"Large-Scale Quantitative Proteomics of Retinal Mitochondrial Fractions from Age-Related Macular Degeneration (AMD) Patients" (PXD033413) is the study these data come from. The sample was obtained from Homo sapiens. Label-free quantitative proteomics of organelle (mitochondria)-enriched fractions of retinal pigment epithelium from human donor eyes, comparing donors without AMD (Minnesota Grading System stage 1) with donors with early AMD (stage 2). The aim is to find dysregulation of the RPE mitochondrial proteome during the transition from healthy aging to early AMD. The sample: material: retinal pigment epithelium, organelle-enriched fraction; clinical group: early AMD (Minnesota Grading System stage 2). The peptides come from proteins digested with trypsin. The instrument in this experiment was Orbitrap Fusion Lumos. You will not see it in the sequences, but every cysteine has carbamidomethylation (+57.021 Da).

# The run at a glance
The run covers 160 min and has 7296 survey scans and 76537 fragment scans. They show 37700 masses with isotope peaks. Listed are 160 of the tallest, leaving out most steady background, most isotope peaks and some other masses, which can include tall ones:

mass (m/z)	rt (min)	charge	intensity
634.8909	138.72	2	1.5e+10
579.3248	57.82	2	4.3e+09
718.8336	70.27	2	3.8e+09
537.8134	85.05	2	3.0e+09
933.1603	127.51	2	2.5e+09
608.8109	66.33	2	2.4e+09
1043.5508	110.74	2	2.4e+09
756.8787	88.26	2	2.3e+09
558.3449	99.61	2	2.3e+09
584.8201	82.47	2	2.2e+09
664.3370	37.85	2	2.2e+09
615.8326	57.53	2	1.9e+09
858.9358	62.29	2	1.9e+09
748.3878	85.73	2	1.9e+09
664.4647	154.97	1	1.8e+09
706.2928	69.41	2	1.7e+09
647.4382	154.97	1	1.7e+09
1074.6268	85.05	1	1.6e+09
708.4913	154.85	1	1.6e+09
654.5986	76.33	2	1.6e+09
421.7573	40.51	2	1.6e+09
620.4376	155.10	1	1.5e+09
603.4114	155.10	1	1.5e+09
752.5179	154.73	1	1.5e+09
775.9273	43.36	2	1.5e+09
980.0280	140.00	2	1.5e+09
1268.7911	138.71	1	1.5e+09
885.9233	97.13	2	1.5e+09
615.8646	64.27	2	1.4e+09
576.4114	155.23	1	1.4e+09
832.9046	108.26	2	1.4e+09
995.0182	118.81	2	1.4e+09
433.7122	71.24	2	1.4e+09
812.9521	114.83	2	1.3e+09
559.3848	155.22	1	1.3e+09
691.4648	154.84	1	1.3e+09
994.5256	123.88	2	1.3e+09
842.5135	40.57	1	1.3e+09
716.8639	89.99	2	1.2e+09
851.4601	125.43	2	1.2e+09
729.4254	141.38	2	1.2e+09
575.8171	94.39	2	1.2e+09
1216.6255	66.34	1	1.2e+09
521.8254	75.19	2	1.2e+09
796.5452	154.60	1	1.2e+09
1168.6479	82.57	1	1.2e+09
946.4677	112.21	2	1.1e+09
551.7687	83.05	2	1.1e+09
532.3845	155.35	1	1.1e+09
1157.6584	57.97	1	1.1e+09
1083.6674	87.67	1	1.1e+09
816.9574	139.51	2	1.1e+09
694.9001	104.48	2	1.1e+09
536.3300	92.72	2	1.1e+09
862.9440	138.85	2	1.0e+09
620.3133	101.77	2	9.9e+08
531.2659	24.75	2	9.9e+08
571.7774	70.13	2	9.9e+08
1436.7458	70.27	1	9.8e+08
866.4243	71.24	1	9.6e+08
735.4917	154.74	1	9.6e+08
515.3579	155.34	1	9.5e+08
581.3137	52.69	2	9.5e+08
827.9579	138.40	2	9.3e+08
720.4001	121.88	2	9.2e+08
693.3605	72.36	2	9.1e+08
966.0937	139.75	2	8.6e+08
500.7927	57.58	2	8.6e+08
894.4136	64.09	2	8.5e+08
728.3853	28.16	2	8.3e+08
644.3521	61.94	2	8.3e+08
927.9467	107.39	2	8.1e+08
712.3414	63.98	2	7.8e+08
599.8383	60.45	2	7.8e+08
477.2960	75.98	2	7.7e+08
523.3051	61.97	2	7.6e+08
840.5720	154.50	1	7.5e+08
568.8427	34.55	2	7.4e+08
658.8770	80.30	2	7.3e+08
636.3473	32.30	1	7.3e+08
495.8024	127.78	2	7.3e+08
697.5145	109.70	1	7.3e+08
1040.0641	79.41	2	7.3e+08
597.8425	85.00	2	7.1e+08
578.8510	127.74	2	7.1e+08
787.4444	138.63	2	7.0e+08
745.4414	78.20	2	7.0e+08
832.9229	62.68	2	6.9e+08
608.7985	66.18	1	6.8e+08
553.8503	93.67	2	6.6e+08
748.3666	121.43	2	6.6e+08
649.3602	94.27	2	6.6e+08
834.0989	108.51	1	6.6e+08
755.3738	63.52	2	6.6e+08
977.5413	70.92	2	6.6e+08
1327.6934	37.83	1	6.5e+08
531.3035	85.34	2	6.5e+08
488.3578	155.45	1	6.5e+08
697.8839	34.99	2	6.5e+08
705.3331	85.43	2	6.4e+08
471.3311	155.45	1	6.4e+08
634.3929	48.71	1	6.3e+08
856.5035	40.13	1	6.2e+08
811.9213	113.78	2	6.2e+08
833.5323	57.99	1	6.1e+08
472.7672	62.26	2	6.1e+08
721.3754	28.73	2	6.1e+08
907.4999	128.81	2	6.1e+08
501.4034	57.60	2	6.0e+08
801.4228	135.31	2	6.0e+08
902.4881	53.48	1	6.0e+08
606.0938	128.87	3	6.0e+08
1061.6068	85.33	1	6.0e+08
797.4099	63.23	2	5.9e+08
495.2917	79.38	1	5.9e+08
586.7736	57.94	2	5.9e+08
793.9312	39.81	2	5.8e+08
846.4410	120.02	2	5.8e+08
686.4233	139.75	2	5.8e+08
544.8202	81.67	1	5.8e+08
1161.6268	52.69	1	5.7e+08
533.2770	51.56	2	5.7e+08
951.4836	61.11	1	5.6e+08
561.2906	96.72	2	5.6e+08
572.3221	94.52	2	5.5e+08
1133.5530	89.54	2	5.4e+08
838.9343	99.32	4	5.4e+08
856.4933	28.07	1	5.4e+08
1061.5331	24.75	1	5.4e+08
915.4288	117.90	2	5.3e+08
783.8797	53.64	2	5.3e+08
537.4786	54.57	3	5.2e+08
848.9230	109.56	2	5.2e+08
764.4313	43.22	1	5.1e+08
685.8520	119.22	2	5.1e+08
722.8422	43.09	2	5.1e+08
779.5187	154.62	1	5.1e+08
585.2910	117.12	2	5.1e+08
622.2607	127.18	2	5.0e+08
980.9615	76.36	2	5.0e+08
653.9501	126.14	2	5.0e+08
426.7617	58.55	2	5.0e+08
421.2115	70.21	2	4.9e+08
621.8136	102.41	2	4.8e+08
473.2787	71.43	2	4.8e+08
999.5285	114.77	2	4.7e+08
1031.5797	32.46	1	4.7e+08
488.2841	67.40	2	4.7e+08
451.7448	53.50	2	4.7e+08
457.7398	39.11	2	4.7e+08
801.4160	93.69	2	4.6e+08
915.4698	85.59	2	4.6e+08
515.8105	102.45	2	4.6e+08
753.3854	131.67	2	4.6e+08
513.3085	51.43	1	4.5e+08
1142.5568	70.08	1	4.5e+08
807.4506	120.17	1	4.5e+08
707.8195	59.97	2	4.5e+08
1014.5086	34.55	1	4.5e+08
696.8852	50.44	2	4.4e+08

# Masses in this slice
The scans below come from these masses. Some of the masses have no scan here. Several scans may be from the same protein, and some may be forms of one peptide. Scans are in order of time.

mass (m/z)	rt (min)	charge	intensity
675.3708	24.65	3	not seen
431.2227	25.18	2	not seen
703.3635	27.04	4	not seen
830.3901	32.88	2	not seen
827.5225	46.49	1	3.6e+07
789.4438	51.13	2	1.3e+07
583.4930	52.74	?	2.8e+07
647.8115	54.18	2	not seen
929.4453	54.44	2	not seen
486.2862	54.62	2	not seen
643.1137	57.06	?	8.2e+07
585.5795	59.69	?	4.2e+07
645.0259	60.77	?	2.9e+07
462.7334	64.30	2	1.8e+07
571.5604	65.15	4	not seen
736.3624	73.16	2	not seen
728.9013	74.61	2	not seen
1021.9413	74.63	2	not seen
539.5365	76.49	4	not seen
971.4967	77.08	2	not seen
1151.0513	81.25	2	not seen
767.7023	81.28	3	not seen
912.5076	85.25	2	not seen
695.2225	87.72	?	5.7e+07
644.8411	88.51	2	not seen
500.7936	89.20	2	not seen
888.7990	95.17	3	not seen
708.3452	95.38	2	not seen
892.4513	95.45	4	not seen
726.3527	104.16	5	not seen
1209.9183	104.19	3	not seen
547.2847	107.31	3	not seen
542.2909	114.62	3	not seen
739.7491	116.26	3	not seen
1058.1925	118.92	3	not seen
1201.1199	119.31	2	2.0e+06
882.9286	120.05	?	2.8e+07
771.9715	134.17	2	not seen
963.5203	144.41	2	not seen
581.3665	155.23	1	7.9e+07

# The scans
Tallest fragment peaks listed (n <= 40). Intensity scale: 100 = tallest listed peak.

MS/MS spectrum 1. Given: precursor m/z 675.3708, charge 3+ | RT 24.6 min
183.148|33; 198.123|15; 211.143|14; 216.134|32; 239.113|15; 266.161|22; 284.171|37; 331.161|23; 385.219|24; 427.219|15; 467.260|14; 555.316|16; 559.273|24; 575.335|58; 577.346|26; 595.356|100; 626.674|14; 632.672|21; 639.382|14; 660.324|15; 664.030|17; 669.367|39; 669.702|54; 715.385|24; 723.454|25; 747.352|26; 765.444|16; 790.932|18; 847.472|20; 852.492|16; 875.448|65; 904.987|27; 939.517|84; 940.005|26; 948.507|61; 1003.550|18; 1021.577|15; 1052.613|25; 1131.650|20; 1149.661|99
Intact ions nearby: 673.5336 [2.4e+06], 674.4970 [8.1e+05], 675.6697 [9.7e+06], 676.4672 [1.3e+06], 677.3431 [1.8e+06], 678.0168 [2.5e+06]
Ions assigned: 284.171 = y2 +HK, 385.219 = y3 +T, 595.356 = y5 +PI, 723.454 = y6 +K, 852.492 = y7 +E, 939.517 = y8 +S, 1052.613 = y9 +L, 1149.661 = y10 +P, 575.335 = y10 2+, 639.382 = y11 2+ +K, 790.932 = y14 2+ +DTS, 847.472 = y15 2+ +L, 904.987 = y16 2+ +D, 948.507 = y17 2+ +S, 632.672 = y17 3+, 216.134 = b2 +KS, 331.161 = b3 +D, 559.273 = b5 +LD, 660.324 = b6 +T, 747.352 = b7 +S, 875.448 = b8 +K, 715.385 = b13 2+, 266.161 = y2-H2O, 577.346 = y5-H2O, 1131.650 = y10-H2O, 940.005 = y17-NH3 2+, 198.123 = b2-H2O, 427.219 = b4-NH3, 669.367 = prec-H2O 3+, 669.702 = prec-NH3 3+, 183.148 = int. PL-CO, 211.143 = int. PL, 239.113 = int. TH, 555.316 = int. PLSEK
Likeliest peptide: KSDLDTSKPLSEKPITHK
ID confidence: 99%

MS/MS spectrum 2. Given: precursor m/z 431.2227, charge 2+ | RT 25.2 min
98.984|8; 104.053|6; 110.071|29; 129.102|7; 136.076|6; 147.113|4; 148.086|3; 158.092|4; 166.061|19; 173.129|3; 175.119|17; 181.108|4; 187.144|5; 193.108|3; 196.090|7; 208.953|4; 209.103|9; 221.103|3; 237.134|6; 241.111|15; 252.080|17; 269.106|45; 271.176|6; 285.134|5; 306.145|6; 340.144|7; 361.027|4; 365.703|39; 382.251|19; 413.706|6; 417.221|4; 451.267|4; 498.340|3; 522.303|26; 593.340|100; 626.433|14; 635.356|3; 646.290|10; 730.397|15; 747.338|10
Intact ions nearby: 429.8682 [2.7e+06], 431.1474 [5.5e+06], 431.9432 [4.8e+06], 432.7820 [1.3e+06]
Ions assigned: 175.119 = y1 +R, 451.267 = y3 +YI, 522.303 = y4 +A, 593.340 = y5 +A, 730.397 = y6 +H, 365.703 = y6 2+, 269.106 = b2 +MH, 340.144 = b3 +A, 158.092 = y1-NH3, 271.176 = y2-NH3, 241.111 = a2, 181.108 = int. HA-CO, 209.103 = int. HA, 306.145 = int. AAY, 104.053 = M immonium, 110.071 = H immonium, 136.076 = Y immonium
Likeliest peptide: MHAAYIR
ID confidence: 99%

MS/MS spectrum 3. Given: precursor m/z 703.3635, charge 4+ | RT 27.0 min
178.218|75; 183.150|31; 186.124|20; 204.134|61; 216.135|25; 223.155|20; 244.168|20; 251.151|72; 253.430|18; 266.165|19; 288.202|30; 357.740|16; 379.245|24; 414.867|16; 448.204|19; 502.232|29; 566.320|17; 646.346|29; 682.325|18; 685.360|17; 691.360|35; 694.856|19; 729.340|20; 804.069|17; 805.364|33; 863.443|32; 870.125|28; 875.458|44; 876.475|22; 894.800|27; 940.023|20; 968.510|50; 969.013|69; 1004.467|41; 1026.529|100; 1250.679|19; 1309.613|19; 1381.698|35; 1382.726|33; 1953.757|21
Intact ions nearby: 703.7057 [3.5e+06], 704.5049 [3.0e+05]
Compared with scan 1, the neutral mass is about 786.33 Da heavier. The peaks in common include scan 1's b2 and b8. Shifted by that mass, divided by the ion's charge: scan 1's y5 to 1381.698 (y12 here), y10 2+ to 968.510 (y17 2+ here), y17 3+ to 894.800 (y24 3+ here).
Ions assigned: 204.134 = y2 +GK, 448.204 = y4 +ED, 805.364 = y7 +VEE, 1381.698 = y12, 691.360 = y12 2+, 863.443 = y15 2+ +SEK, 968.510 = y17 2+ +PL, 894.800 = y24 3+, 216.135 = b2 +KS, 875.458 = b8, 186.124 = y2-H2O, 729.340 = b7-H2O, 969.013 = y17 2+ isotope
Likeliest peptide: KSDLDTSKPLSEKPITHKVEEEDGK
ID confidence: 90%

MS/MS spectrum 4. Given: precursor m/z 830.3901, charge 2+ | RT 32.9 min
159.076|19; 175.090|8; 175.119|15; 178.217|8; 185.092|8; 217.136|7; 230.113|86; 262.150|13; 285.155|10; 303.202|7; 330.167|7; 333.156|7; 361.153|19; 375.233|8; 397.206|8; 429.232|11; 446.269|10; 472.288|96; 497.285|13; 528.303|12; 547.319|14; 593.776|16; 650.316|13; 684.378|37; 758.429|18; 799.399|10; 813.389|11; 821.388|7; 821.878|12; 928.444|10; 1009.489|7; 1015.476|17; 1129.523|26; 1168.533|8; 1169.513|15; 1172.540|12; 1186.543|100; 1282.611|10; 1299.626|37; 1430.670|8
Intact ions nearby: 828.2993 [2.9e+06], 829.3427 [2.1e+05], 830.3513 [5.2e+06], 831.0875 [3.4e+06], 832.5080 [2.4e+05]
Ions assigned: 175.119 = y1 +R, 262.150 = y2 +S, 375.233 = y3 +L, 446.269 = y4 +A, 547.319 = y5 +T, 684.378 = y6 +H, 799.399 = y7 +D, 928.444 = y8 +E, 1015.476 = y9 +S, 1129.523 = y10 +N, 1186.543 = y11 +G, 593.776 = y11 2+, 1299.626 = y12 +L, 650.316 = y12 2+, 1430.670 = y13 +M, 159.076 = b2 +SA, 230.113 = b3 +A, 361.153 = b4 +M, 1168.533 = y11-H2O, 1169.513 = y11-NH3, 333.156 = a4, 821.388 = prec-H2O 2+, 821.878 = prec-NH3 2+, 285.155 = int. LGN
Likeliest peptide: SAAMLGNSEDHTALSR
ID confidence: 99%

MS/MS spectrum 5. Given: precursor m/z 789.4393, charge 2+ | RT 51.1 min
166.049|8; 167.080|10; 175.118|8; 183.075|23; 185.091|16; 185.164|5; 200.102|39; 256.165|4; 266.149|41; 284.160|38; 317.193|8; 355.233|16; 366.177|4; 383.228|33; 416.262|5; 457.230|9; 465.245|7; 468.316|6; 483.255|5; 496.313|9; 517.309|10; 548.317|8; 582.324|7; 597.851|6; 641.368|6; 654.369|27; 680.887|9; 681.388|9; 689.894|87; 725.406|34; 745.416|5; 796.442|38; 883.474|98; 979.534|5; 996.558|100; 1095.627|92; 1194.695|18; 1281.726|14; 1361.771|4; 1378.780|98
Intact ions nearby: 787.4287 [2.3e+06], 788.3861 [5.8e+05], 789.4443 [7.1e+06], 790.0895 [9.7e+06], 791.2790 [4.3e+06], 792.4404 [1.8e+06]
Ions assigned: 175.118 = y1 +R, 317.193 = y3 +AA, 416.262 = y4 +V, 517.309 = y5 +T, 654.369 = y6 +H, 725.406 = y7 +A, 796.442 = y8 +A, 883.474 = y9 +S, 996.558 = y10 +L, 1095.627 = y11 +V, 548.317 = y11 2+, 1194.695 = y12 +V, 597.851 = y12 2+, 1281.726 = y13 +S, 641.368 = y13 2+, 1378.780 = y14 +P, 689.894 = y14 2+, 200.102 = b2 +AQ, 483.255 = b5 +PSV, 582.324 = b6 +V, 979.534 = y10-NH3, 680.887 = y14-H2O 2+, 745.416 = y15-NH3 2+, 183.075 = b2-NH3, 366.177 = b4-H2O, 465.245 = b5-H2O, 167.080 = int. PS-H2O, 185.091 = int. PS, 266.149 = int. PSV-H2O, 284.160 = int. PSV, 383.228 = int. PSVV, 496.313 = int. PSVVL, 681.388 = y14-H2O 2+ isotope
Likeliest peptide: AQPSVVLSAAHTVAAR
ID confidence: 99%

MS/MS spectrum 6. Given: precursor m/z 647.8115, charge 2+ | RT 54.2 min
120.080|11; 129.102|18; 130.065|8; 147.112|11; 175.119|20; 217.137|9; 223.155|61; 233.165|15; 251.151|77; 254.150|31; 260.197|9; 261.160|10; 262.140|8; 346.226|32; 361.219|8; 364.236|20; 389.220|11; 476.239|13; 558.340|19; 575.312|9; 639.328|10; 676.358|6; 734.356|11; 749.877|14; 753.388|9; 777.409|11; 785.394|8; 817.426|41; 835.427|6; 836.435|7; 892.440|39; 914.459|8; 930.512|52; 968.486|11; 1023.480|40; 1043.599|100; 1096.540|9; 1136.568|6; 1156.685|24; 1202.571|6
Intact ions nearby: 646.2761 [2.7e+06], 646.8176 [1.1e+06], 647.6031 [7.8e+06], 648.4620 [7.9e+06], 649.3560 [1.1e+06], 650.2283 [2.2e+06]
Ions assigned: 147.112 = y1 +K, 262.140 = y2 +D, 361.219 = y3 +V, 476.239 = y4 +D, 575.312 = y5 +V, 676.358 = y6 +T, 777.409 = y7 +T, 892.440 = y8 +D, 1023.480 = y9 +M, 1136.568 = y10 +I, 254.150 = b3-H2O
Likeliest peptide: GTIMDTTVDVDK
ID confidence: 99%
Looks chimeric with: HLLLGSDNGVIR [z=2] - 364.236 = b3, 558.340 = y5, 817.426 = y8, 930.512 = y9, 1043.599 = y10, 1156.685 = y11

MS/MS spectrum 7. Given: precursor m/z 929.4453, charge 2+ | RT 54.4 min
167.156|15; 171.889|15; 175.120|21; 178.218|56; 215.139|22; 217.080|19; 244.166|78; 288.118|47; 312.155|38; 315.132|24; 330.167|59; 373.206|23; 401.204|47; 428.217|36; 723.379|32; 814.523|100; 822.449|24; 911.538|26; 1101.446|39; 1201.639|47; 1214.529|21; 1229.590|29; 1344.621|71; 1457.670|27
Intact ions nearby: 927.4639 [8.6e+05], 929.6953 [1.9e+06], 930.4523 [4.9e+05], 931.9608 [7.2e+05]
Ions assigned: 244.166 = y2 +PK, 723.379 = y6, 822.449 = y7 +V, 1229.590 = y10 +EYD, 1344.621 = y11 +D, 215.139 = b2 +LT, 330.167 = b3 +D, 401.204 = b4 +A, 312.155 = b3-H2O, 373.206 = a4, 217.080 = int. TD, 288.118 = int. TDA
Likeliest peptide: LTDAIDEYDVHENVPK
ID confidence: 99%

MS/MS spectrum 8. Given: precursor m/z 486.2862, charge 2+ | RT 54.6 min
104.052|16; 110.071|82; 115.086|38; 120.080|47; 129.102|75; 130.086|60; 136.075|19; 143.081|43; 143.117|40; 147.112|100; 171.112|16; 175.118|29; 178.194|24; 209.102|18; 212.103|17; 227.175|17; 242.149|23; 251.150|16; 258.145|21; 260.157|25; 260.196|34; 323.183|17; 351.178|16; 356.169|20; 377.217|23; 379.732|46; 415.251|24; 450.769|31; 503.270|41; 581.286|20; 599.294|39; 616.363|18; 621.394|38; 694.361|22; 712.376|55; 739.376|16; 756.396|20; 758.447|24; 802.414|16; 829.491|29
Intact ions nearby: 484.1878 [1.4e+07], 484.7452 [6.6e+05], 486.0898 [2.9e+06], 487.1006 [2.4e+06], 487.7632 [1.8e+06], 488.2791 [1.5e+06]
Ions assigned: 147.112 = y1 +K, 260.196 = y2 +L, 621.394 = y5 +TFL, 758.447 = y6 +H, 379.732 = y6 2+, 829.491 = y7 +A, 415.251 = y7 2+, 450.769 = y8 2+ +A, 143.081 = b2 +AA, 351.178 = b4 +AH, 599.294 = b6 +TF, 712.376 = b7 +L, 129.102 = y1-H2O, 130.086 = y1-NH3, 581.286 = b6-H2O, 694.361 = b7-H2O, 115.086 = a2, 323.183 = a4, 209.102 = int. AH, 227.175 = int. LL, 110.071 = H immonium, 120.080 = F immonium
Likeliest peptide: AAAHTFLLK
ID confidence: 99%

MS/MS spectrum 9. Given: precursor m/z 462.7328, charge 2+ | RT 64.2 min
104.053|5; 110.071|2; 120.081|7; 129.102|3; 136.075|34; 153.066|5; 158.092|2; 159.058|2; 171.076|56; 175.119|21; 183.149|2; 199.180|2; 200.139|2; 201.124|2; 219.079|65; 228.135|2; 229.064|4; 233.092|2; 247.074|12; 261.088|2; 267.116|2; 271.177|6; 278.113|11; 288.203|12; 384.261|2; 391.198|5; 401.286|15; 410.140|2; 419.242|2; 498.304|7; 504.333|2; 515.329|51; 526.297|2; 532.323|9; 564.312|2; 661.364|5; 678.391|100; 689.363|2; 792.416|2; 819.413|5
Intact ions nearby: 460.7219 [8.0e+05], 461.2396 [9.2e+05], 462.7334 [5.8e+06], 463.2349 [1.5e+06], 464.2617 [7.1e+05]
Ions assigned: 175.119 = y1 +R, 288.203 = y2 +I, 401.286 = y3 +I, 515.329 = y4 +N, 678.391 = y5 +Y, 247.074 = b2 +DM, 410.140 = b3 +Y, 158.092 = y1-NH3, 271.177 = y2-NH3, 384.261 = y3-NH3, 498.304 = y4-NH3, 661.364 = y5-NH3, 229.064 = b2-H2O, 219.079 = a2, 200.139 = int. NI-CO, 228.135 = int. NI, 278.113 = int. YN, 391.198 = int. YNI, 104.053 = M immonium, 136.075 = Y immonium
Likeliest peptide: DMYNIIR
ID confidence: 99%

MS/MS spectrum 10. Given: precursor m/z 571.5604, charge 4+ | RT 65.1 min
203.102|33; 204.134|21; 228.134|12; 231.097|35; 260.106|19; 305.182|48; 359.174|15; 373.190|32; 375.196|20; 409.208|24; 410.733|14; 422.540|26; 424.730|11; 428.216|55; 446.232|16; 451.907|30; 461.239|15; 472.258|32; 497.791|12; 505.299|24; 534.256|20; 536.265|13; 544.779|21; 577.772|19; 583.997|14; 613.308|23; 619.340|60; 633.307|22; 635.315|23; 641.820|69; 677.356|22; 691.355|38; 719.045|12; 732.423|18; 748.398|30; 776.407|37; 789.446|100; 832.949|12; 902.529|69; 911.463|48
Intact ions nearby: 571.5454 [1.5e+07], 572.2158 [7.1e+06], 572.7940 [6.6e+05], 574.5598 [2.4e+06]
Ions assigned: 204.134 = y2 +GK, 305.182 = y3 +T, 505.299 = y5 +SI, 619.340 = y6 +N, 732.423 = y7 +I, 789.446 = y8 +G, 902.529 = y9 +L, 583.997 = y17 3+, 719.045 = y20 3+ +FEE, 534.256 = b4, 544.779 = b9 2+, 613.308 = b10 2+ +H, 409.208 = b10 3+, 641.820 = b11 2+ +G, 428.216 = b11 3+, 691.355 = b12 2+ +V, 461.239 = b12 3+, 776.407 = b14 2+ +LG, 832.949 = b15 2+ +I, 536.265 = b9-NH3 2+, 633.307 = b11-NH3 2+, 228.134 = int. IN
Likeliest peptide: KFEEPRPGFHGVLGINSITGK
ID confidence: 99%

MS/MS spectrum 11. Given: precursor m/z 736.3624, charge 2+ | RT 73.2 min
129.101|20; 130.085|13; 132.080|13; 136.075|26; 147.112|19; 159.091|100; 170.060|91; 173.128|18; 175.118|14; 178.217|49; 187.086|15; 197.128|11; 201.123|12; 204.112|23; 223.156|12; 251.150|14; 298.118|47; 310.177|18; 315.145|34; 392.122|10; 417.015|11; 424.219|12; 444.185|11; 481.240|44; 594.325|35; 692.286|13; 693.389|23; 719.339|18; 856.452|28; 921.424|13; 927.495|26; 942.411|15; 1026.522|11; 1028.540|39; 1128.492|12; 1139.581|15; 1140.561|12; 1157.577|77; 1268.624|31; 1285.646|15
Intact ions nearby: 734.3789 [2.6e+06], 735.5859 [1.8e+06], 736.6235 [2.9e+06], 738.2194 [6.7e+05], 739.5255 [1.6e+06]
Ions assigned: 147.112 = y1 +K, 310.177 = y2 +Y, 424.219 = y3 +N, 481.240 = y4 +G, 594.325 = y5 +L, 693.389 = y6 +V, 856.452 = y7 +Y, 927.495 = y8 +A, 1028.540 = y9 +T, 1157.577 = y10 +E, 1285.646 = y11 +Q, 315.145 = b2 +WQ, 444.185 = b3 +E, 129.101 = y1-H2O, 130.085 = y1-NH3, 1139.581 = y10-H2O, 1140.561 = y10-NH3, 1268.624 = y11-NH3, 298.118 = b2-NH3, 136.075 = Y immonium, 159.091 = W immonium
Likeliest peptide: WQETAYVLGNYK
ID confidence: 99%

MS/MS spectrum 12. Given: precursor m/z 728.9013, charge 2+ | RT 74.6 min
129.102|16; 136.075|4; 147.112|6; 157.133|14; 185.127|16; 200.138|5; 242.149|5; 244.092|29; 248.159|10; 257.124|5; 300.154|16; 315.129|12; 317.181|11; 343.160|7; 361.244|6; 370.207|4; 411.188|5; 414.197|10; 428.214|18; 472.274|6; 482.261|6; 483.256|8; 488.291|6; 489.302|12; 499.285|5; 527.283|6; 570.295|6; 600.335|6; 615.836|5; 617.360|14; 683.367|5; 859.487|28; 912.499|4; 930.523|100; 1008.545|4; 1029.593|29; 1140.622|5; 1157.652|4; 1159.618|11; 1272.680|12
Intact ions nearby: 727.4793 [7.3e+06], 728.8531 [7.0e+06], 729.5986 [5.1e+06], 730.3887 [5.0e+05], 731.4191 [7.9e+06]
Ions assigned: 147.112 = y1 +K, 248.159 = y2 +T, 361.244 = y3 +L, 489.302 = y4 +Q, 617.360 = y5 +Q, 859.487 = y7 +EI, 930.523 = y8 +A, 1029.593 = y9 +V, 1157.652 = y10 +Q, 1272.680 = y11 +D, 185.127 = b2 +LA, 300.154 = b3 +D, 428.214 = b4 +Q, 527.283 = b5 +V, 129.102 = y1-H2O, 472.274 = y4-NH3, 600.335 = y5-NH3, 1140.622 = y10-NH3, 411.188 = b4-NH3, 157.133 = a2, 499.285 = a5, 242.149 = int. IQ, 244.092 = int. DQ, 257.124 = int. QQ, 315.129 = int. ADQ, 343.160 = int. DQV, 370.207 = int. IQQ, 414.197 = int. ADQV
Likeliest peptide: LADQVAEIQQLTK
ID confidence: 99%

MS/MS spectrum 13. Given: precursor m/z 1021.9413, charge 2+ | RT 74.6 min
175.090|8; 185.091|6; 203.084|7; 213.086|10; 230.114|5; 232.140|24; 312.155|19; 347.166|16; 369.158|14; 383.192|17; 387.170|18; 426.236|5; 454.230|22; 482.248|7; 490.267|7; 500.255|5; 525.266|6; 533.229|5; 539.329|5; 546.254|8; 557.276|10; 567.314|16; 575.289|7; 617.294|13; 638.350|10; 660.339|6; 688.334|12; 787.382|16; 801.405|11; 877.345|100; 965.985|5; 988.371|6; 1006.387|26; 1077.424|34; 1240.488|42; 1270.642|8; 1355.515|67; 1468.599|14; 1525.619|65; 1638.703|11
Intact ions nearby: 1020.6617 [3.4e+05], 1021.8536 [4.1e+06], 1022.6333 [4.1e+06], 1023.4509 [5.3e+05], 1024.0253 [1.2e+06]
Ions assigned: 232.140 = y2 +GR, 347.166 = y3 +D, 533.229 = y5 +AD, 877.345 = y8 +PSC, 1006.387 = y9 +E, 1077.424 = y10 +A, 1240.488 = y11 +Y, 1355.515 = y12 +D, 1468.599 = y13 +I, 1525.619 = y14 +G, 1638.703 = y15 +L, 203.084 = b2 +AM, 575.289 = b6, 988.371 = y9-H2O, 387.170 = b4-H2O, 500.255 = b5-H2O, 557.276 = b6-H2O, 175.090 = a2, 185.091 = int. PS
Likeliest peptide: AMTTLGIDYAEPSCADDGR
ID confidence: 99%

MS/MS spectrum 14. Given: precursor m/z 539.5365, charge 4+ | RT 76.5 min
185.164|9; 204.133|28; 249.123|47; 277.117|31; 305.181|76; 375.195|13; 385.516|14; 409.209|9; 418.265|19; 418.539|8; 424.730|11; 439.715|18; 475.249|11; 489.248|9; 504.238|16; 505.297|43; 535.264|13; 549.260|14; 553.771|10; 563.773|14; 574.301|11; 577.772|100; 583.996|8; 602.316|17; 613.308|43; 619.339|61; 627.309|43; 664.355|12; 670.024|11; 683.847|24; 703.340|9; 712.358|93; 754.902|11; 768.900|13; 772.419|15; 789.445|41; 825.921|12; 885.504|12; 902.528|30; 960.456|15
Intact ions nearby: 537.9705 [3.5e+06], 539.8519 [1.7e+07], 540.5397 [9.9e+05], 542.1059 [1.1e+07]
Against scan 10, the neutral mass is about 128.10 Da lighter. The peaks in common include that scan's y2, y3, y5, y6, y8, y9 and y17 3+. Shifted by that mass, divided by the ion's charge: scan 10's b10 2+ to 549.260 (b9 2+ here), b11 2+ to 577.772 (b10 2+ here), b11 3+ to 385.516 (b10 3+ here), b12 2+ to 627.309 (b11 2+ here), b12 3+ to 418.539 (b11 3+ here).
Ions assigned: 204.133 = y2 +GK, 305.181 = y3 +T, 418.265 = y4 +I, 505.297 = y5 +S, 619.339 = y6 +N, 789.445 = y8 +GI, 902.528 = y9 +L, 583.996 = y17 3+, 670.024 = y19 3+ +EE, 277.117 = b2 +FE, 960.456 = b8, 549.260 = b9 2+ +H, 577.772 = b10 2+ +G, 385.516 = b10 3+, 627.309 = b11 2+ +V, 418.539 = b11 3+, 683.847 = b12 2+ +L, 712.358 = b13 2+ +G, 768.900 = b14 2+ +I, 825.921 = b15 2+ +N, 602.316 = y6-NH3, 772.419 = y8-NH3, 885.504 = y9-NH3, 249.123 = a2
Likeliest peptide: FEEPRPGFHGVLGINSITGK
ID confidence: 99%

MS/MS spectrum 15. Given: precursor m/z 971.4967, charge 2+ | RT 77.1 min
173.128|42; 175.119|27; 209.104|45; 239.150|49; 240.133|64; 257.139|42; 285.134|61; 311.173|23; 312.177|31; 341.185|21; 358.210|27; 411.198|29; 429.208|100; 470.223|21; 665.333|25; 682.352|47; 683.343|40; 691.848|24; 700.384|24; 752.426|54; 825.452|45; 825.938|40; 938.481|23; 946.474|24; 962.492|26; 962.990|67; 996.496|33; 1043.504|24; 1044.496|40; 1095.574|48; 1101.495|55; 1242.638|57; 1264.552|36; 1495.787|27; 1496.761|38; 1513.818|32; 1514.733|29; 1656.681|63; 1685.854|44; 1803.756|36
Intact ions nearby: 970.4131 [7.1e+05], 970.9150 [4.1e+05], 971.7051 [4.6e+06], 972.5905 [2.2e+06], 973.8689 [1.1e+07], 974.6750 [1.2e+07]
Ions assigned: 429.208 = y4, 752.426 = y7 +PLI, 996.496 = y9 +DE, 1095.574 = y10 +V, 1242.638 = y11 +F, 1685.854 = y15, 358.210 = b3 +QKT, 1513.818 = b13, 825.938 = b14 2+ +H, 411.198 = y4-H2O, 239.150 = b2-H2O, 240.133 = b2-NH3, 341.185 = b3-NH3, 470.223 = b4-NH3, 682.352 = b6-H2O, 683.343 = b6-NH3, 1043.504 = b9-H2O, 1044.496 = b9-NH3, 691.848 = b12-H2O 2+, 1495.787 = b13-H2O, 1496.761 = b13-NH3, 962.492 = prec-H2O 2+, 962.990 = prec-NH3 2+, 209.104 = int. HA
Likeliest peptide: QKTENVFVDEPLIHATT
ID confidence: 99%

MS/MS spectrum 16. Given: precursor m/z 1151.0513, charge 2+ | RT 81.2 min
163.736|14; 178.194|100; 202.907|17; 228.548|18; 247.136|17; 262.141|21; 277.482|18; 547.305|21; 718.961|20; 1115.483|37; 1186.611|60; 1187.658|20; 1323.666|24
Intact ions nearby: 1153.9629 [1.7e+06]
Ions assigned: 262.141 = y2 +DK, 547.305 = y5 +TAL, 1186.611 = y11, 1323.666 = y12 +H, 1115.483 = b9
Likeliest peptide: FTCEQALQHPWIAGDTALDK
ID confidence: 60%

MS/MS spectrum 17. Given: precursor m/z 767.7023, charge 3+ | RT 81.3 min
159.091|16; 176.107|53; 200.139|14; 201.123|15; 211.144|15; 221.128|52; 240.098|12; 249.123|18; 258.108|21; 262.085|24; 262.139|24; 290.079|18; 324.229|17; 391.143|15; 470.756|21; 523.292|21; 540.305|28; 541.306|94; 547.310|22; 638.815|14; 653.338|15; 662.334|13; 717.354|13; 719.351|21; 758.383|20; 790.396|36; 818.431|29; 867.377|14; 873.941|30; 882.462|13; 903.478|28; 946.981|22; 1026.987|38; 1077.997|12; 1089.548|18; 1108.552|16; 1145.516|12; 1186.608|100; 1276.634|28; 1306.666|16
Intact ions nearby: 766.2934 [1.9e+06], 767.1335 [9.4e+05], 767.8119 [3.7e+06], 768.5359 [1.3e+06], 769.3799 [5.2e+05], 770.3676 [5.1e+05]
Ions assigned: 262.139 = y2 +DK, 547.310 = y5 +TAL, 662.334 = y6 +D, 719.351 = y7 +G, 790.396 = y8 +A, 903.478 = y9 +I, 1089.548 = y10 +W, 1186.608 = y11 +P, 818.431 = y15 2+, 882.462 = y16 2+ +Q, 946.981 = y17 2+ +E, 1026.987 = y18 2+ +C, 249.123 = b2 +FT, 1077.997 = b19 2+, 1306.666 = y12-NH3, 653.338 = y12-H2O 2+, 717.354 = y13-H2O 2+, 873.941 = y16-NH3 2+, 391.143 = b3-H2O, 221.128 = a2, 240.098 = int. EQ-H2O, 258.108 = int. EQ, 262.085 = int. TC, 290.079 = int. CE, 159.091 = W immonium
Likeliest peptide: FTCEQALQHPWIAGDTALDK
ID confidence: 99%

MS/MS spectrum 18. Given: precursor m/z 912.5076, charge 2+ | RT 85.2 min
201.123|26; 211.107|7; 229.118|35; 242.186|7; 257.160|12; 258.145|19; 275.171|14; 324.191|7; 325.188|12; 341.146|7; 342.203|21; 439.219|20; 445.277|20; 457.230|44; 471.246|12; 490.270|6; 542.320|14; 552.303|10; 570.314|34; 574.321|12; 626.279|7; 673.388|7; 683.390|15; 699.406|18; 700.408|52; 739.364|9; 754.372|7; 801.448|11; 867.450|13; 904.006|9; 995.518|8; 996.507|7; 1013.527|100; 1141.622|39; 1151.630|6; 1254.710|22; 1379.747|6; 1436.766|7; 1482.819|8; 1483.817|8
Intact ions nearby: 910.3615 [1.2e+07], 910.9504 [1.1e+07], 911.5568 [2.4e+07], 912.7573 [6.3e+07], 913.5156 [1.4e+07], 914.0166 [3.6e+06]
Ions assigned: 275.171 = y2 +QK, 445.277 = y4 +GI, 574.321 = y5 +E, 673.388 = y6 +V, 801.448 = y7 +Q, 1013.527 = y9 +PD, 1141.622 = y10 +K, 1254.710 = y11 +L, 1482.819 = y13 +DL, 229.118 = b2 +EV, 342.203 = b3 +I, 457.230 = b4 +D, 570.314 = b5 +L, 1151.630 = b10, 1379.747 = b12 +VE, 1436.766 = b13 +G, 257.160 = y2-H2O, 258.145 = y2-NH3, 995.518 = y9-H2O, 996.507 = y9-NH3, 211.107 = b2-H2O, 324.191 = b3-H2O, 439.219 = b4-H2O, 552.303 = b5-H2O, 201.123 = a2, 542.320 = a5, 242.186 = int. LK, 341.146 = int. PDQ, 626.279 = int. PDQVEG, 1483.817 = y13 isotope
Likeliest peptide: EVIDLLKPDQVEGIQK
ID confidence: 99%

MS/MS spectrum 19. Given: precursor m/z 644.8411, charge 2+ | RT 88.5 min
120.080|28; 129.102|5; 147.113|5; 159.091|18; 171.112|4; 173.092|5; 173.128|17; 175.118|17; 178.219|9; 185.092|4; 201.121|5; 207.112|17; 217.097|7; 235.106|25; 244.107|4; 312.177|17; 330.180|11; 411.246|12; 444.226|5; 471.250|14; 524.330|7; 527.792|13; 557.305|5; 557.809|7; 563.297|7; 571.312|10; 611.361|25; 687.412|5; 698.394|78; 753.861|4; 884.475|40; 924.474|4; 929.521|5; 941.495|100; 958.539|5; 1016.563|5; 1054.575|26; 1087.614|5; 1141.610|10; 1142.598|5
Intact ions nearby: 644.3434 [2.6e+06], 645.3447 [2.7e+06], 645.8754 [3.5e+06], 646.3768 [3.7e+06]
Ions assigned: 175.118 = y1 +R, 312.177 = y2 +H, 411.246 = y3 +V, 524.330 = y4 +L, 611.361 = y5 +S, 698.394 = y6 +S, 884.475 = y7 +W, 941.495 = y8 +G, 471.250 = y8 2+, 1054.575 = y9 +L, 527.792 = y9 2+, 1141.610 = y10 +S, 571.312 = y10 2+, 235.106 = b2 +FS, 924.474 = y8-NH3, 217.097 = b2-H2O, 330.180 = b3-H2O, 207.112 = a2, 171.112 = int. LG, 173.128 = int. SL-CO, 201.121 = int. SL, 244.107 = int. GW, 444.226 = int. SLGW, 120.080 = F immonium, 159.091 = W immonium
Likeliest peptide: FSLGWSSLVHR
ID confidence: 99%

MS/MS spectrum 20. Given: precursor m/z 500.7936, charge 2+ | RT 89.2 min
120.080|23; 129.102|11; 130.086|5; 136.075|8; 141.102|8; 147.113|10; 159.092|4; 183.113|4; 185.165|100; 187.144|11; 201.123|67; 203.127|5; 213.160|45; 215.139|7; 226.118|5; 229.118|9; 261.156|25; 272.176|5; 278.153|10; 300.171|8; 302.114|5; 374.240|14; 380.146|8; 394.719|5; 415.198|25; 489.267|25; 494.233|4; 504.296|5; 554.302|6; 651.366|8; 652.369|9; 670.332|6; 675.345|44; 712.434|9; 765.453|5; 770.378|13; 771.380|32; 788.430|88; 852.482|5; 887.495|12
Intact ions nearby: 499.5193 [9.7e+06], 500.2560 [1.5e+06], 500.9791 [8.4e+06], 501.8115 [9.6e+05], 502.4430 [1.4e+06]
Ions assigned: 147.113 = y1 +K, 261.156 = y2 +N, 374.240 = y3 +I, 489.267 = y4 +D, 675.345 = y5 +W, 788.430 = y6 +L, 394.719 = y6 2+, 887.495 = y7 +V, 213.160 = b2 +LV, 129.102 = y1-H2O, 130.086 = y1-NH3, 185.165 = a2, 201.123 = int. DI-CO, 229.118 = int. DI, 272.176 = int. LW-CO, 300.171 = int. LW, 302.114 = int. WD, 415.198 = int. LWD, 159.092 = W immonium
Likeliest peptide: LVLWDINK
ID confidence: 99%

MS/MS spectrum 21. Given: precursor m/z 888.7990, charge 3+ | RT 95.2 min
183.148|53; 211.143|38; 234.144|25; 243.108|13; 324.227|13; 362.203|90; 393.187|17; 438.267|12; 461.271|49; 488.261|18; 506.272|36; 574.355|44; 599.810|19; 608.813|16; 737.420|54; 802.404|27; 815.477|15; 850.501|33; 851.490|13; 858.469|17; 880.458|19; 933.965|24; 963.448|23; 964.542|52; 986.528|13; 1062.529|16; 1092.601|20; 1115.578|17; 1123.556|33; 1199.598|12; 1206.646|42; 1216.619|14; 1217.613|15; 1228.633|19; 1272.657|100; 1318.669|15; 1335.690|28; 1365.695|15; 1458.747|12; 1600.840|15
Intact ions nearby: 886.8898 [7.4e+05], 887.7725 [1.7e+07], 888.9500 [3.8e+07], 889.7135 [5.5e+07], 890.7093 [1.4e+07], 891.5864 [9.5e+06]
Ions assigned: 234.144 = y2 +SK, 362.203 = y4 +GA, 461.271 = y5 +V, 574.355 = y6 +L, 737.420 = y7 +Y, 850.501 = y8 +L, 964.542 = y9 +N, 1092.601 = y10 +Q, 1206.646 = y11 +N, 1335.690 = y12 +E, 211.143 = b2 +PL, 324.227 = b3 +L, 438.267 = b4 +N, 858.469 = b7 +KYE, 986.528 = b8 +Q, 1115.578 = b9 +E, 1216.619 = b10 +T, 608.813 = b10 2+, 1458.747 = b12 +LE, 1318.669 = y12-NH3, 1199.598 = b10-NH3, 599.810 = b10-H2O 2+, 183.148 = a2, 243.108 = int. NQ, 1217.613 = b10 isotope
Likeliest peptide: PLLNKYEQETLENQNLYLVGASK
ID confidence: 99%

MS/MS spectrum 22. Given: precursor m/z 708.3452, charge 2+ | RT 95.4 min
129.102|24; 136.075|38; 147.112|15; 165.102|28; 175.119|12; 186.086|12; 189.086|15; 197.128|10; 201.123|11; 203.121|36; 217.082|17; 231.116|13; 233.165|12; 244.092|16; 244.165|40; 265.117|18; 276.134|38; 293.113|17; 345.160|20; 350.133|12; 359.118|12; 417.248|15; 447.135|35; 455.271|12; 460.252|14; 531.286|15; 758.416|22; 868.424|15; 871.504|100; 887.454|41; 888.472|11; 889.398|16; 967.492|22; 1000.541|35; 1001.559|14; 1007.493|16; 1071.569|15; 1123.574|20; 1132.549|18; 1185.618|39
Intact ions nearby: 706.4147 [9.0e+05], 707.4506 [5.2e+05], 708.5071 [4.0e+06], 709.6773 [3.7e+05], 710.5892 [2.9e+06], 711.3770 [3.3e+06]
Ions assigned: 147.112 = y1 +K, 868.424 = y7, 967.492 = y8 +V, 1123.574 = y10 +GV, 293.113 = b2 +YE, 350.133 = b3 +G, 129.102 = y1-H2O, 265.117 = a2, 136.075 = Y immonium
Likeliest peptide: YEGVVDMFQTVK
ID confidence: 85%
Looks chimeric with: MVNALENLAGIDR [z=2] - 175.119 = y1, 231.116 = b2, 345.160 = b3, 460.252 = y4, 531.286 = y5, 758.416 = y7, 887.454 = y8, 1000.541 = y9, 1185.618 = y11

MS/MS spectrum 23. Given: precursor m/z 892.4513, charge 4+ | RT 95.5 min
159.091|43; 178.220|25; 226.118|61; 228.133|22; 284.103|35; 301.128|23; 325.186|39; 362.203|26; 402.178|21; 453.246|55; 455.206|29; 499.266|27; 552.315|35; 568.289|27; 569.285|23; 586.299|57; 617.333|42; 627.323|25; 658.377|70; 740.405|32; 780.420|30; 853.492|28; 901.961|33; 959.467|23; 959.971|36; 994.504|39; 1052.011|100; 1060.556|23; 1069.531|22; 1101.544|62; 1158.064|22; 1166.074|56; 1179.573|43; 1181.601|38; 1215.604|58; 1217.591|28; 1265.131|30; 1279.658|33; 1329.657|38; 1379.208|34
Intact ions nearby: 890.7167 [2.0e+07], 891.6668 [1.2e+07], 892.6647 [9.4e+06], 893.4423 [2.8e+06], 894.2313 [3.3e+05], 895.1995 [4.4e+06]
Ions assigned: 362.203 = y4, 499.266 = y5 +H, 627.323 = y6 +Q, 740.405 = y7 +I, 853.492 = y8 +L, 901.961 = y17 2+, 959.467 = y18 2+ +D, 1052.011 = y20 2+ +GQ, 1101.544 = y21 2+ +V, 1166.074 = y22 2+ +E, 1215.604 = y23 2+ +V, 1265.131 = y24 2+ +V, 994.504 = y28 3+, 301.128 = b2 +WN, 402.178 = b3 +T, 586.299 = b5 +AL, 284.103 = b2-NH3, 455.206 = b4-H2O, 568.289 = b5-H2O, 226.118 = int. PQ, 228.133 = int. QV, 325.186 = int. PQV, 453.246 = int. PQVQ, 552.315 = int. PQVQV, 159.091 = W immonium, 959.971 = y18 2+ isotope
Likeliest peptide: WNTALPQVQVVEVGQDGGTYDKDNVLIQHSGAK
ID confidence: 90%

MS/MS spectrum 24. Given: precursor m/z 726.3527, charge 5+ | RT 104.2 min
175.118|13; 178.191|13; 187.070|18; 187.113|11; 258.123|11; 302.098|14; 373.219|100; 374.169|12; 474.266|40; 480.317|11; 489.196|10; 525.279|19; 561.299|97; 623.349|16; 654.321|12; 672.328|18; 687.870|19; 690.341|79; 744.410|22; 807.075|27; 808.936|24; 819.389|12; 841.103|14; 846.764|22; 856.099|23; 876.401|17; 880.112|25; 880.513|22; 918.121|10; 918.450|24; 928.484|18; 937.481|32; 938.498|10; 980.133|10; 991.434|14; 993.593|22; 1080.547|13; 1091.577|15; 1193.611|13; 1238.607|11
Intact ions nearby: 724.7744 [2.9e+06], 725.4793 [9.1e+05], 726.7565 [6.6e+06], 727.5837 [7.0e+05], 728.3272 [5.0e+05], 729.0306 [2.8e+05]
Ions assigned: 175.118 = y1 +R, 373.219 = y3 +PT, 187.113 = y3 2+, 474.266 = y4 +T, 561.299 = y5 +S, 690.341 = y6 +E, 819.389 = y7 +E, 876.401 = y8 +G, 991.434 = y9 +N[Deamidated], 880.513 = b8, 993.593 = b9 +L, 623.349 = b11 2+ +HD, 687.870 = b12 2+ +E, 744.410 = b13 2+ +L, 808.936 = b14 2+ +E, 807.075 = b21 3+, 856.099 = b22 3+ +F, 918.121 = b24 3+ +AN[Deamidated], 980.133 = b26 3+ +GE, 672.328 = y6-H2O, 928.484 = b16-H2O 2+, 187.070 = int. AN[Deamidated], 302.098 = int. EDG, 374.169 = int. EPF, 489.196 = int. PFED, 918.450 = b24 3+ isotope
Likeliest peptide: LLRPSLAELHDELEKEPFEDGFAN[Deamidated]GEESTPTR
ID confidence: 98%

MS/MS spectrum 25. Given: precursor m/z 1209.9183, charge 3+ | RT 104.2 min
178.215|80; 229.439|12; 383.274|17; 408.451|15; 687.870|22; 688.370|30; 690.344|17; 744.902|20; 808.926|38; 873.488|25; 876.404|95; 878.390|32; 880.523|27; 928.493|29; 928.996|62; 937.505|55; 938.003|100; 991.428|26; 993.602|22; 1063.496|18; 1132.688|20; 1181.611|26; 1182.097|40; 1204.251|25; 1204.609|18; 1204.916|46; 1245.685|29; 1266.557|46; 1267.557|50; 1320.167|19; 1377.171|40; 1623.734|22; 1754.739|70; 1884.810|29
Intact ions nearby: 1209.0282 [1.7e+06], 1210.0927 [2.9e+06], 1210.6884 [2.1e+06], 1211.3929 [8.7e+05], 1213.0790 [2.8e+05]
Same neutral mass as scan 24, in a different charge state and at about the same time. Shared peaks include scan 24's b8, b9, b12 2+, b14 2+, y6, y8 and y9.
Ions assigned: 690.344 = y6, 876.404 = y8 +GE, 991.428 = y9 +N[Deamidated], 1266.557 = y12 +GFA, 1754.739 = y16, 383.274 = b3 +LLR, 880.523 = b8, 993.602 = b9 +L, 1245.685 = b11 +HD, 687.870 = b12 2+ +E, 808.926 = b14 2+ +LE, 937.505 = b16 2+ +KE, 1181.611 = b20 2+, 928.493 = b16-H2O 2+, 928.996 = b16-NH3 2+, 1204.251 = prec-NH3 3+, 688.370 = b12 2+ isotope, 938.003 = b16 2+ isotope, 1267.557 = y12 isotope
Likeliest peptide: LLRPSLAELHDELEKEPFEDGFAN[Deamidated]GEESTPTR
ID confidence: 90%

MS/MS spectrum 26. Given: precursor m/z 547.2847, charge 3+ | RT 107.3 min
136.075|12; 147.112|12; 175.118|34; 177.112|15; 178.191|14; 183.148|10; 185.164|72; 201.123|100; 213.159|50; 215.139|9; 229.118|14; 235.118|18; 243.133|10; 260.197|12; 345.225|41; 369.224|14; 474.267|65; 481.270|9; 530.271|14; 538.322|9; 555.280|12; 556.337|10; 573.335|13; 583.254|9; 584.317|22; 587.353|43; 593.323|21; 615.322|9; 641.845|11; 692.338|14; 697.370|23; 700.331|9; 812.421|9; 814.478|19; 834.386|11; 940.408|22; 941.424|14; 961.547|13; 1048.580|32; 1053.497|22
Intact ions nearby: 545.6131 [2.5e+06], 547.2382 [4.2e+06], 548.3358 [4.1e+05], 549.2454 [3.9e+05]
Ions assigned: 175.118 = y1 +R, 345.225 = y3 +GI, 474.267 = y4 +E, 587.353 = y5 +L, 814.478 = y8 +GGL, 961.547 = y9 +F, 1048.580 = y10 +S, 593.323 = y11 2+ +H, 641.845 = y12 2+ +P, 229.118 = b2 +DL, 940.408 = b9, 1053.497 = b10 +L, 584.317 = y11-H2O 2+, 697.370 = y13-H2O 2+, 201.123 = a2, 215.139 = int. LE-CO, 235.118 = int. PH, 243.133 = int. LE
Likeliest peptide: DLEPHSFGGLLEGIR
ID confidence: 99%

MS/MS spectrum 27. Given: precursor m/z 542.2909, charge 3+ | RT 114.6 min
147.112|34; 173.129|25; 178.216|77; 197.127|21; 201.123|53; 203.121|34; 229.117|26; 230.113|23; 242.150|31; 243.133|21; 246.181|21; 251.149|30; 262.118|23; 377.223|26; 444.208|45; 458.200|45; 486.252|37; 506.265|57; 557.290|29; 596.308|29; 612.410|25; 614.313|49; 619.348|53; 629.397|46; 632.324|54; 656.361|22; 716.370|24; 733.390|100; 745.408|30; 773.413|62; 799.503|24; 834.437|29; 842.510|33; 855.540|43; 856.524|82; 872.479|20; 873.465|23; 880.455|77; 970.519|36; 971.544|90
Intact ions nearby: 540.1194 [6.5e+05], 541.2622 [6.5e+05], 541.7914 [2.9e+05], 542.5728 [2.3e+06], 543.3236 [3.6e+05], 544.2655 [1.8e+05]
Ions assigned: 147.112 = y1 +K, 246.181 = y2 +V, 377.223 = y3 +M, 506.265 = y4 +E, 619.348 = y5 +I, 733.390 = y6 +N, 880.455 = y7 +F, 632.324 = b6, 745.408 = b7 +I, 716.370 = y6-NH3, 614.313 = b6-H2O
Likeliest peptide: DKTLSSIFNIEMVK
ID confidence: 99%
Looks chimeric with: TGAIVDVPVGEELLGR [z=3] - 230.113 = b3, 557.290 = b6, 656.361 = b7, 773.413 = y7, 872.479 = y8

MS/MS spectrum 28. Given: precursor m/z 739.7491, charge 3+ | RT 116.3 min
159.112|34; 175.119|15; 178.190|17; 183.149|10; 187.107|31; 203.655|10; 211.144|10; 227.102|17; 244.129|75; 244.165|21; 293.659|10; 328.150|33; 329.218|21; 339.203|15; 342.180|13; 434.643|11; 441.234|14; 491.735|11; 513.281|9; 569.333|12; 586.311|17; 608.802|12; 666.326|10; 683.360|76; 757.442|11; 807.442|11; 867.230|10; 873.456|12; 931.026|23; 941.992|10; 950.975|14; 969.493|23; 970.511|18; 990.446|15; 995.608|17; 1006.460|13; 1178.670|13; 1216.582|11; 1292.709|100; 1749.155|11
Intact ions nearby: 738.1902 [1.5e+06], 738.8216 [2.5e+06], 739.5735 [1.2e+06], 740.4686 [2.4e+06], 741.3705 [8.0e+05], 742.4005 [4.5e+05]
Ions assigned: 175.119 = y1 +R, 586.311 = y4 +PQW, 293.659 = y4 2+, 683.360 = y5 +P, 342.180 = y5 2+, 969.493 = y8 +SAQ, 1292.709 = y11 +PLI, 931.026 = y16 2+, 187.107 = b2 +SV, 244.129 = b3 +G, 666.326 = y5-NH3, 339.203 = b4-H2O, 159.112 = a2, 183.149 = int. LP-CO, 211.144 = int. LP, 227.102 = int. PE, 328.150 = int. PET, 441.234 = int. LPET, 569.333 = int. PETLK
Likeliest peptide: SVGLPETLKPLISAQPPQWR
ID confidence: 90%

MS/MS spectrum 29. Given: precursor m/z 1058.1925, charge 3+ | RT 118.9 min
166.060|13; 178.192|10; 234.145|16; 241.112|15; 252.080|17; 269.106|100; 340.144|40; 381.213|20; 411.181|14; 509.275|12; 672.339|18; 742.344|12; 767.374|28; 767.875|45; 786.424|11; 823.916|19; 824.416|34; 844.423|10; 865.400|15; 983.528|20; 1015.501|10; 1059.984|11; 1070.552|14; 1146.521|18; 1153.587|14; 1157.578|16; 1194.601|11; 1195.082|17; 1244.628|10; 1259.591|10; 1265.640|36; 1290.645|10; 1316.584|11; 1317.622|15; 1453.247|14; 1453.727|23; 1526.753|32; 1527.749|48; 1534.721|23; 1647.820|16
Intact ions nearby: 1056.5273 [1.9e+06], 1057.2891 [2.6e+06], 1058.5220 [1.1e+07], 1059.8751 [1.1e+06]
Ions assigned: 234.145 = y2 +SK, 381.213 = y3 +F, 509.275 = y4 +Q, 672.339 = y5 +Y, 1146.521 = y9, 1259.591 = y10 +L, 1526.753 = y13 +PLG, 269.106 = b2 +MH, 340.144 = b3 +A, 411.181 = b4 +A, 1153.587 = b11, 1290.645 = b12 +H, 767.374 = b14 2+ +QD, 823.916 = b15 2+ +L, 1194.601 = b22 2+, 1070.552 = b20-H2O 2+, 241.112 = a2, 767.875 = b14 2+ isotope, 824.416 = b15 2+ isotope, 1527.749 = y13 isotope
Likeliest peptide: MHAAYIRPGGVHQDLPLGLMDDIYQFSK
ID confidence: 99%

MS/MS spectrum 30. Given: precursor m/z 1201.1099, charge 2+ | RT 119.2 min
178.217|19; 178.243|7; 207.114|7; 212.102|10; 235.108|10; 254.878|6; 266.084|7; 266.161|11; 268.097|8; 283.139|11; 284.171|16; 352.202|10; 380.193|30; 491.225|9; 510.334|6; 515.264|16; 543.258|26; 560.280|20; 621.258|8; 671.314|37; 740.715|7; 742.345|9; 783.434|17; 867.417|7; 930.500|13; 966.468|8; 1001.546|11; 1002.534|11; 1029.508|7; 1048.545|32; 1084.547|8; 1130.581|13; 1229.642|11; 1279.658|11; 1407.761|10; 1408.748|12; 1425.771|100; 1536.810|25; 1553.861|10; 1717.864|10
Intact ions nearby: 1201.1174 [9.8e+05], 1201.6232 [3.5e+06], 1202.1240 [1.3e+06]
Ions assigned: 284.171 = y2 +HK, 510.334 = y4 +IL, 783.434 = y7 +GTD, 930.500 = y8 +F, 1001.546 = y9 +A, 1130.581 = y10 +E, 1229.642 = y11 +V, 1425.771 = y13 +PV, 1048.545 = y20 2+, 235.108 = b2 +AY, 266.161 = y2-H2O, 1407.761 = y13-H2O, 1408.748 = y13-NH3, 1536.810 = y14-NH3, 207.114 = a2, 212.102 = int. PGG, 283.139 = int. APGG, 380.193 = int. PGGPA, 543.258 = int. PGGPAY
Likeliest peptide: AYAPGGPAYQPVVEAFGTDILHK
ID confidence: 99%

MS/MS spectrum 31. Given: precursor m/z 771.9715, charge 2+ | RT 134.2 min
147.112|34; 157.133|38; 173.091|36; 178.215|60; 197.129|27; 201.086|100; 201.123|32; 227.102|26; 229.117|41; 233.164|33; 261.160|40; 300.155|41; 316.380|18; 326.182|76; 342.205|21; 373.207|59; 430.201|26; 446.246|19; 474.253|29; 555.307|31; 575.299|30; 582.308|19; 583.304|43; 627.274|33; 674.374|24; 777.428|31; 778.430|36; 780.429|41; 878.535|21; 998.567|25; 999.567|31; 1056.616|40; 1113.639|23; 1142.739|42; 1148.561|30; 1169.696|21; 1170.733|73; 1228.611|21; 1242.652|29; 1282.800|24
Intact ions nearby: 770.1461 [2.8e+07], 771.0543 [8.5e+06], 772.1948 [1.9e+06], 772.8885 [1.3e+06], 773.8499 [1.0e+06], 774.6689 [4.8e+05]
Ions assigned: 147.112 = y1 +K, 373.207 = y3 +PE, 1056.616 = y9, 1169.696 = y10 +L, 1282.800 = y11 +L, 261.160 = b2 +FL, 1170.733 = b10, 233.164 = a2, 1142.739 = a10
Likeliest peptide: FLLLGLRPFIPEK
ID confidence: 90%

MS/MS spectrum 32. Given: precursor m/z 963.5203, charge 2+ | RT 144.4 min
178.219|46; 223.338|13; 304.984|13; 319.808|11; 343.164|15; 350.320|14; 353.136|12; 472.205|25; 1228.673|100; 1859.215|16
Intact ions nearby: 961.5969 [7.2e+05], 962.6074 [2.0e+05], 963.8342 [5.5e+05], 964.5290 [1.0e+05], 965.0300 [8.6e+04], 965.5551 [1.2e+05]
Ions assigned: 1228.673 = y11, 343.164 = b3 +NVE, 472.205 = b4 +E
Likeliest peptide: NVEELIPALDLLCSAIR
ID confidence: 60%

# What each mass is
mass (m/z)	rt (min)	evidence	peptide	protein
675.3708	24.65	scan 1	KSDLDTSKPLSEKPITHK	SLC12A2
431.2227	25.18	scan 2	MHAAYIR	NDUFS2
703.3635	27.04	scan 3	KSDLDTSKPLSEKPITHKVEEEDGK	SLC12A2
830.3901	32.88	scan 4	SAAMLGNSEDHTALSR	SNX2
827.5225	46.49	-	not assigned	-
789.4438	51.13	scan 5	AQPSVVLSAAHTVAAR	PNPLA6
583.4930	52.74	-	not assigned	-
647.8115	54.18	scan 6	GTIMDTTVDVDK	DHRS7B
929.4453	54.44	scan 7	LTDAIDEYDVHENVPK	SPG11
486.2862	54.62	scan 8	AAAHTFLLK	CRTAP
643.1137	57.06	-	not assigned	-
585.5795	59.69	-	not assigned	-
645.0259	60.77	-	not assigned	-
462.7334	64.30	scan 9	DMYNIIR	HCCS
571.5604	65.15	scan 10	KFEEPRPGFHGVLGINSITGK	ANO10
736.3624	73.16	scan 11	WQETAYVLGNYK	UNK
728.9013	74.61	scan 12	LADQVAEIQQLTK	ARHGEF10L
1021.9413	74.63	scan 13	AMTTLGIDYAEPSCADDGR	GNAT2
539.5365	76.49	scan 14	FEEPRPGFHGVLGINSITGK	ANO10
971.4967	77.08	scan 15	QKTENVFVDEPLIHATT	KTN1
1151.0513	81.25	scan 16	FTCEQALQHPWIAGDTALDK (uncertain)	CAMK1, if the peptide is right
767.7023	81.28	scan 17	FTCEQALQHPWIAGDTALDK	CAMK1
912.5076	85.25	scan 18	EVIDLLKPDQVEGIQK	KTN1
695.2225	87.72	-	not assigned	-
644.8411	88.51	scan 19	FSLGWSSLVHR	MFN1
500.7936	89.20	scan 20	LVLWDINK	HSD17B11 (or a close relative)
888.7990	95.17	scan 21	PLLNKYEQETLENQNLYLVGASK	ANO10
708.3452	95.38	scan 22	YEGVVDMFQTVK	PTPRF
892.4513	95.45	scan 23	WNTALPQVQVVEVGQDGGTYDKDNVLIQHSGAK	ARHGEF10L
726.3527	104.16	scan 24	LLRPSLAELHDELEKEPFEDGFAN[Deamidated]GEESTPTR	SLC12A2
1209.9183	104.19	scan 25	LLRPSLAELHDELEKEPFEDGFAN[Deamidated]GEESTPTR	SLC12A2
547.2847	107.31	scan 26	DLEPHSFGGLLEGIR	TSC22D4
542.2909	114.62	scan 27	DKTLSSIFNIEMVK	ATPAF1
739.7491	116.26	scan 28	SVGLPETLKPLISAQPPQWR	SZT2
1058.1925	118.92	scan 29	MHAAYIRPGGVHQDLPLGLMDDIYQFSK	NDUFS2
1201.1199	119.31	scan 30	AYAPGGPAYQPVVEAFGTDILHK	COASY
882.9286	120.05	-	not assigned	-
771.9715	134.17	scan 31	FLLLGLRPFIPEK	CCM2
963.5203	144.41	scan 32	NVEELIPALDLLCSAIR (uncertain)	SPG11, if the peptide is right
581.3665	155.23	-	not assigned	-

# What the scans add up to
- Scans 1, 3, 24 and 25: 3 peptides of Solute carrier family 12 member 2 (SLC12A2, P55011). These scans cover residues 238-269 and 959-983 of its 1212 residues.
- Scans 2 and 29: 2 peptides of NADH dehydrogenase [ubiquinone] iron-sulfur protein 2, mitochondrial (NDUFS2, O75306). These scans cover residues 222-249 of its 463 residues.
- Scans 10, 14 and 21: 3 peptides of Anoctamin-10 (ANO10, Q9NW15). These scans cover residues 54-76 and 280-300 of its 660 residues.
- Scans 12 and 23: 2 peptides of Rho guanine nucleotide exchange factor 10-like protein (ARHGEF10L, Q9HCE6). These scans cover residues 506-518 and 601-633 of its 1279 residues.
- Scans 15 and 18: 2 peptides of Kinectin (KTN1, Q86UP2). These scans cover residues 216-232 and 250-265 of its 1357 residues.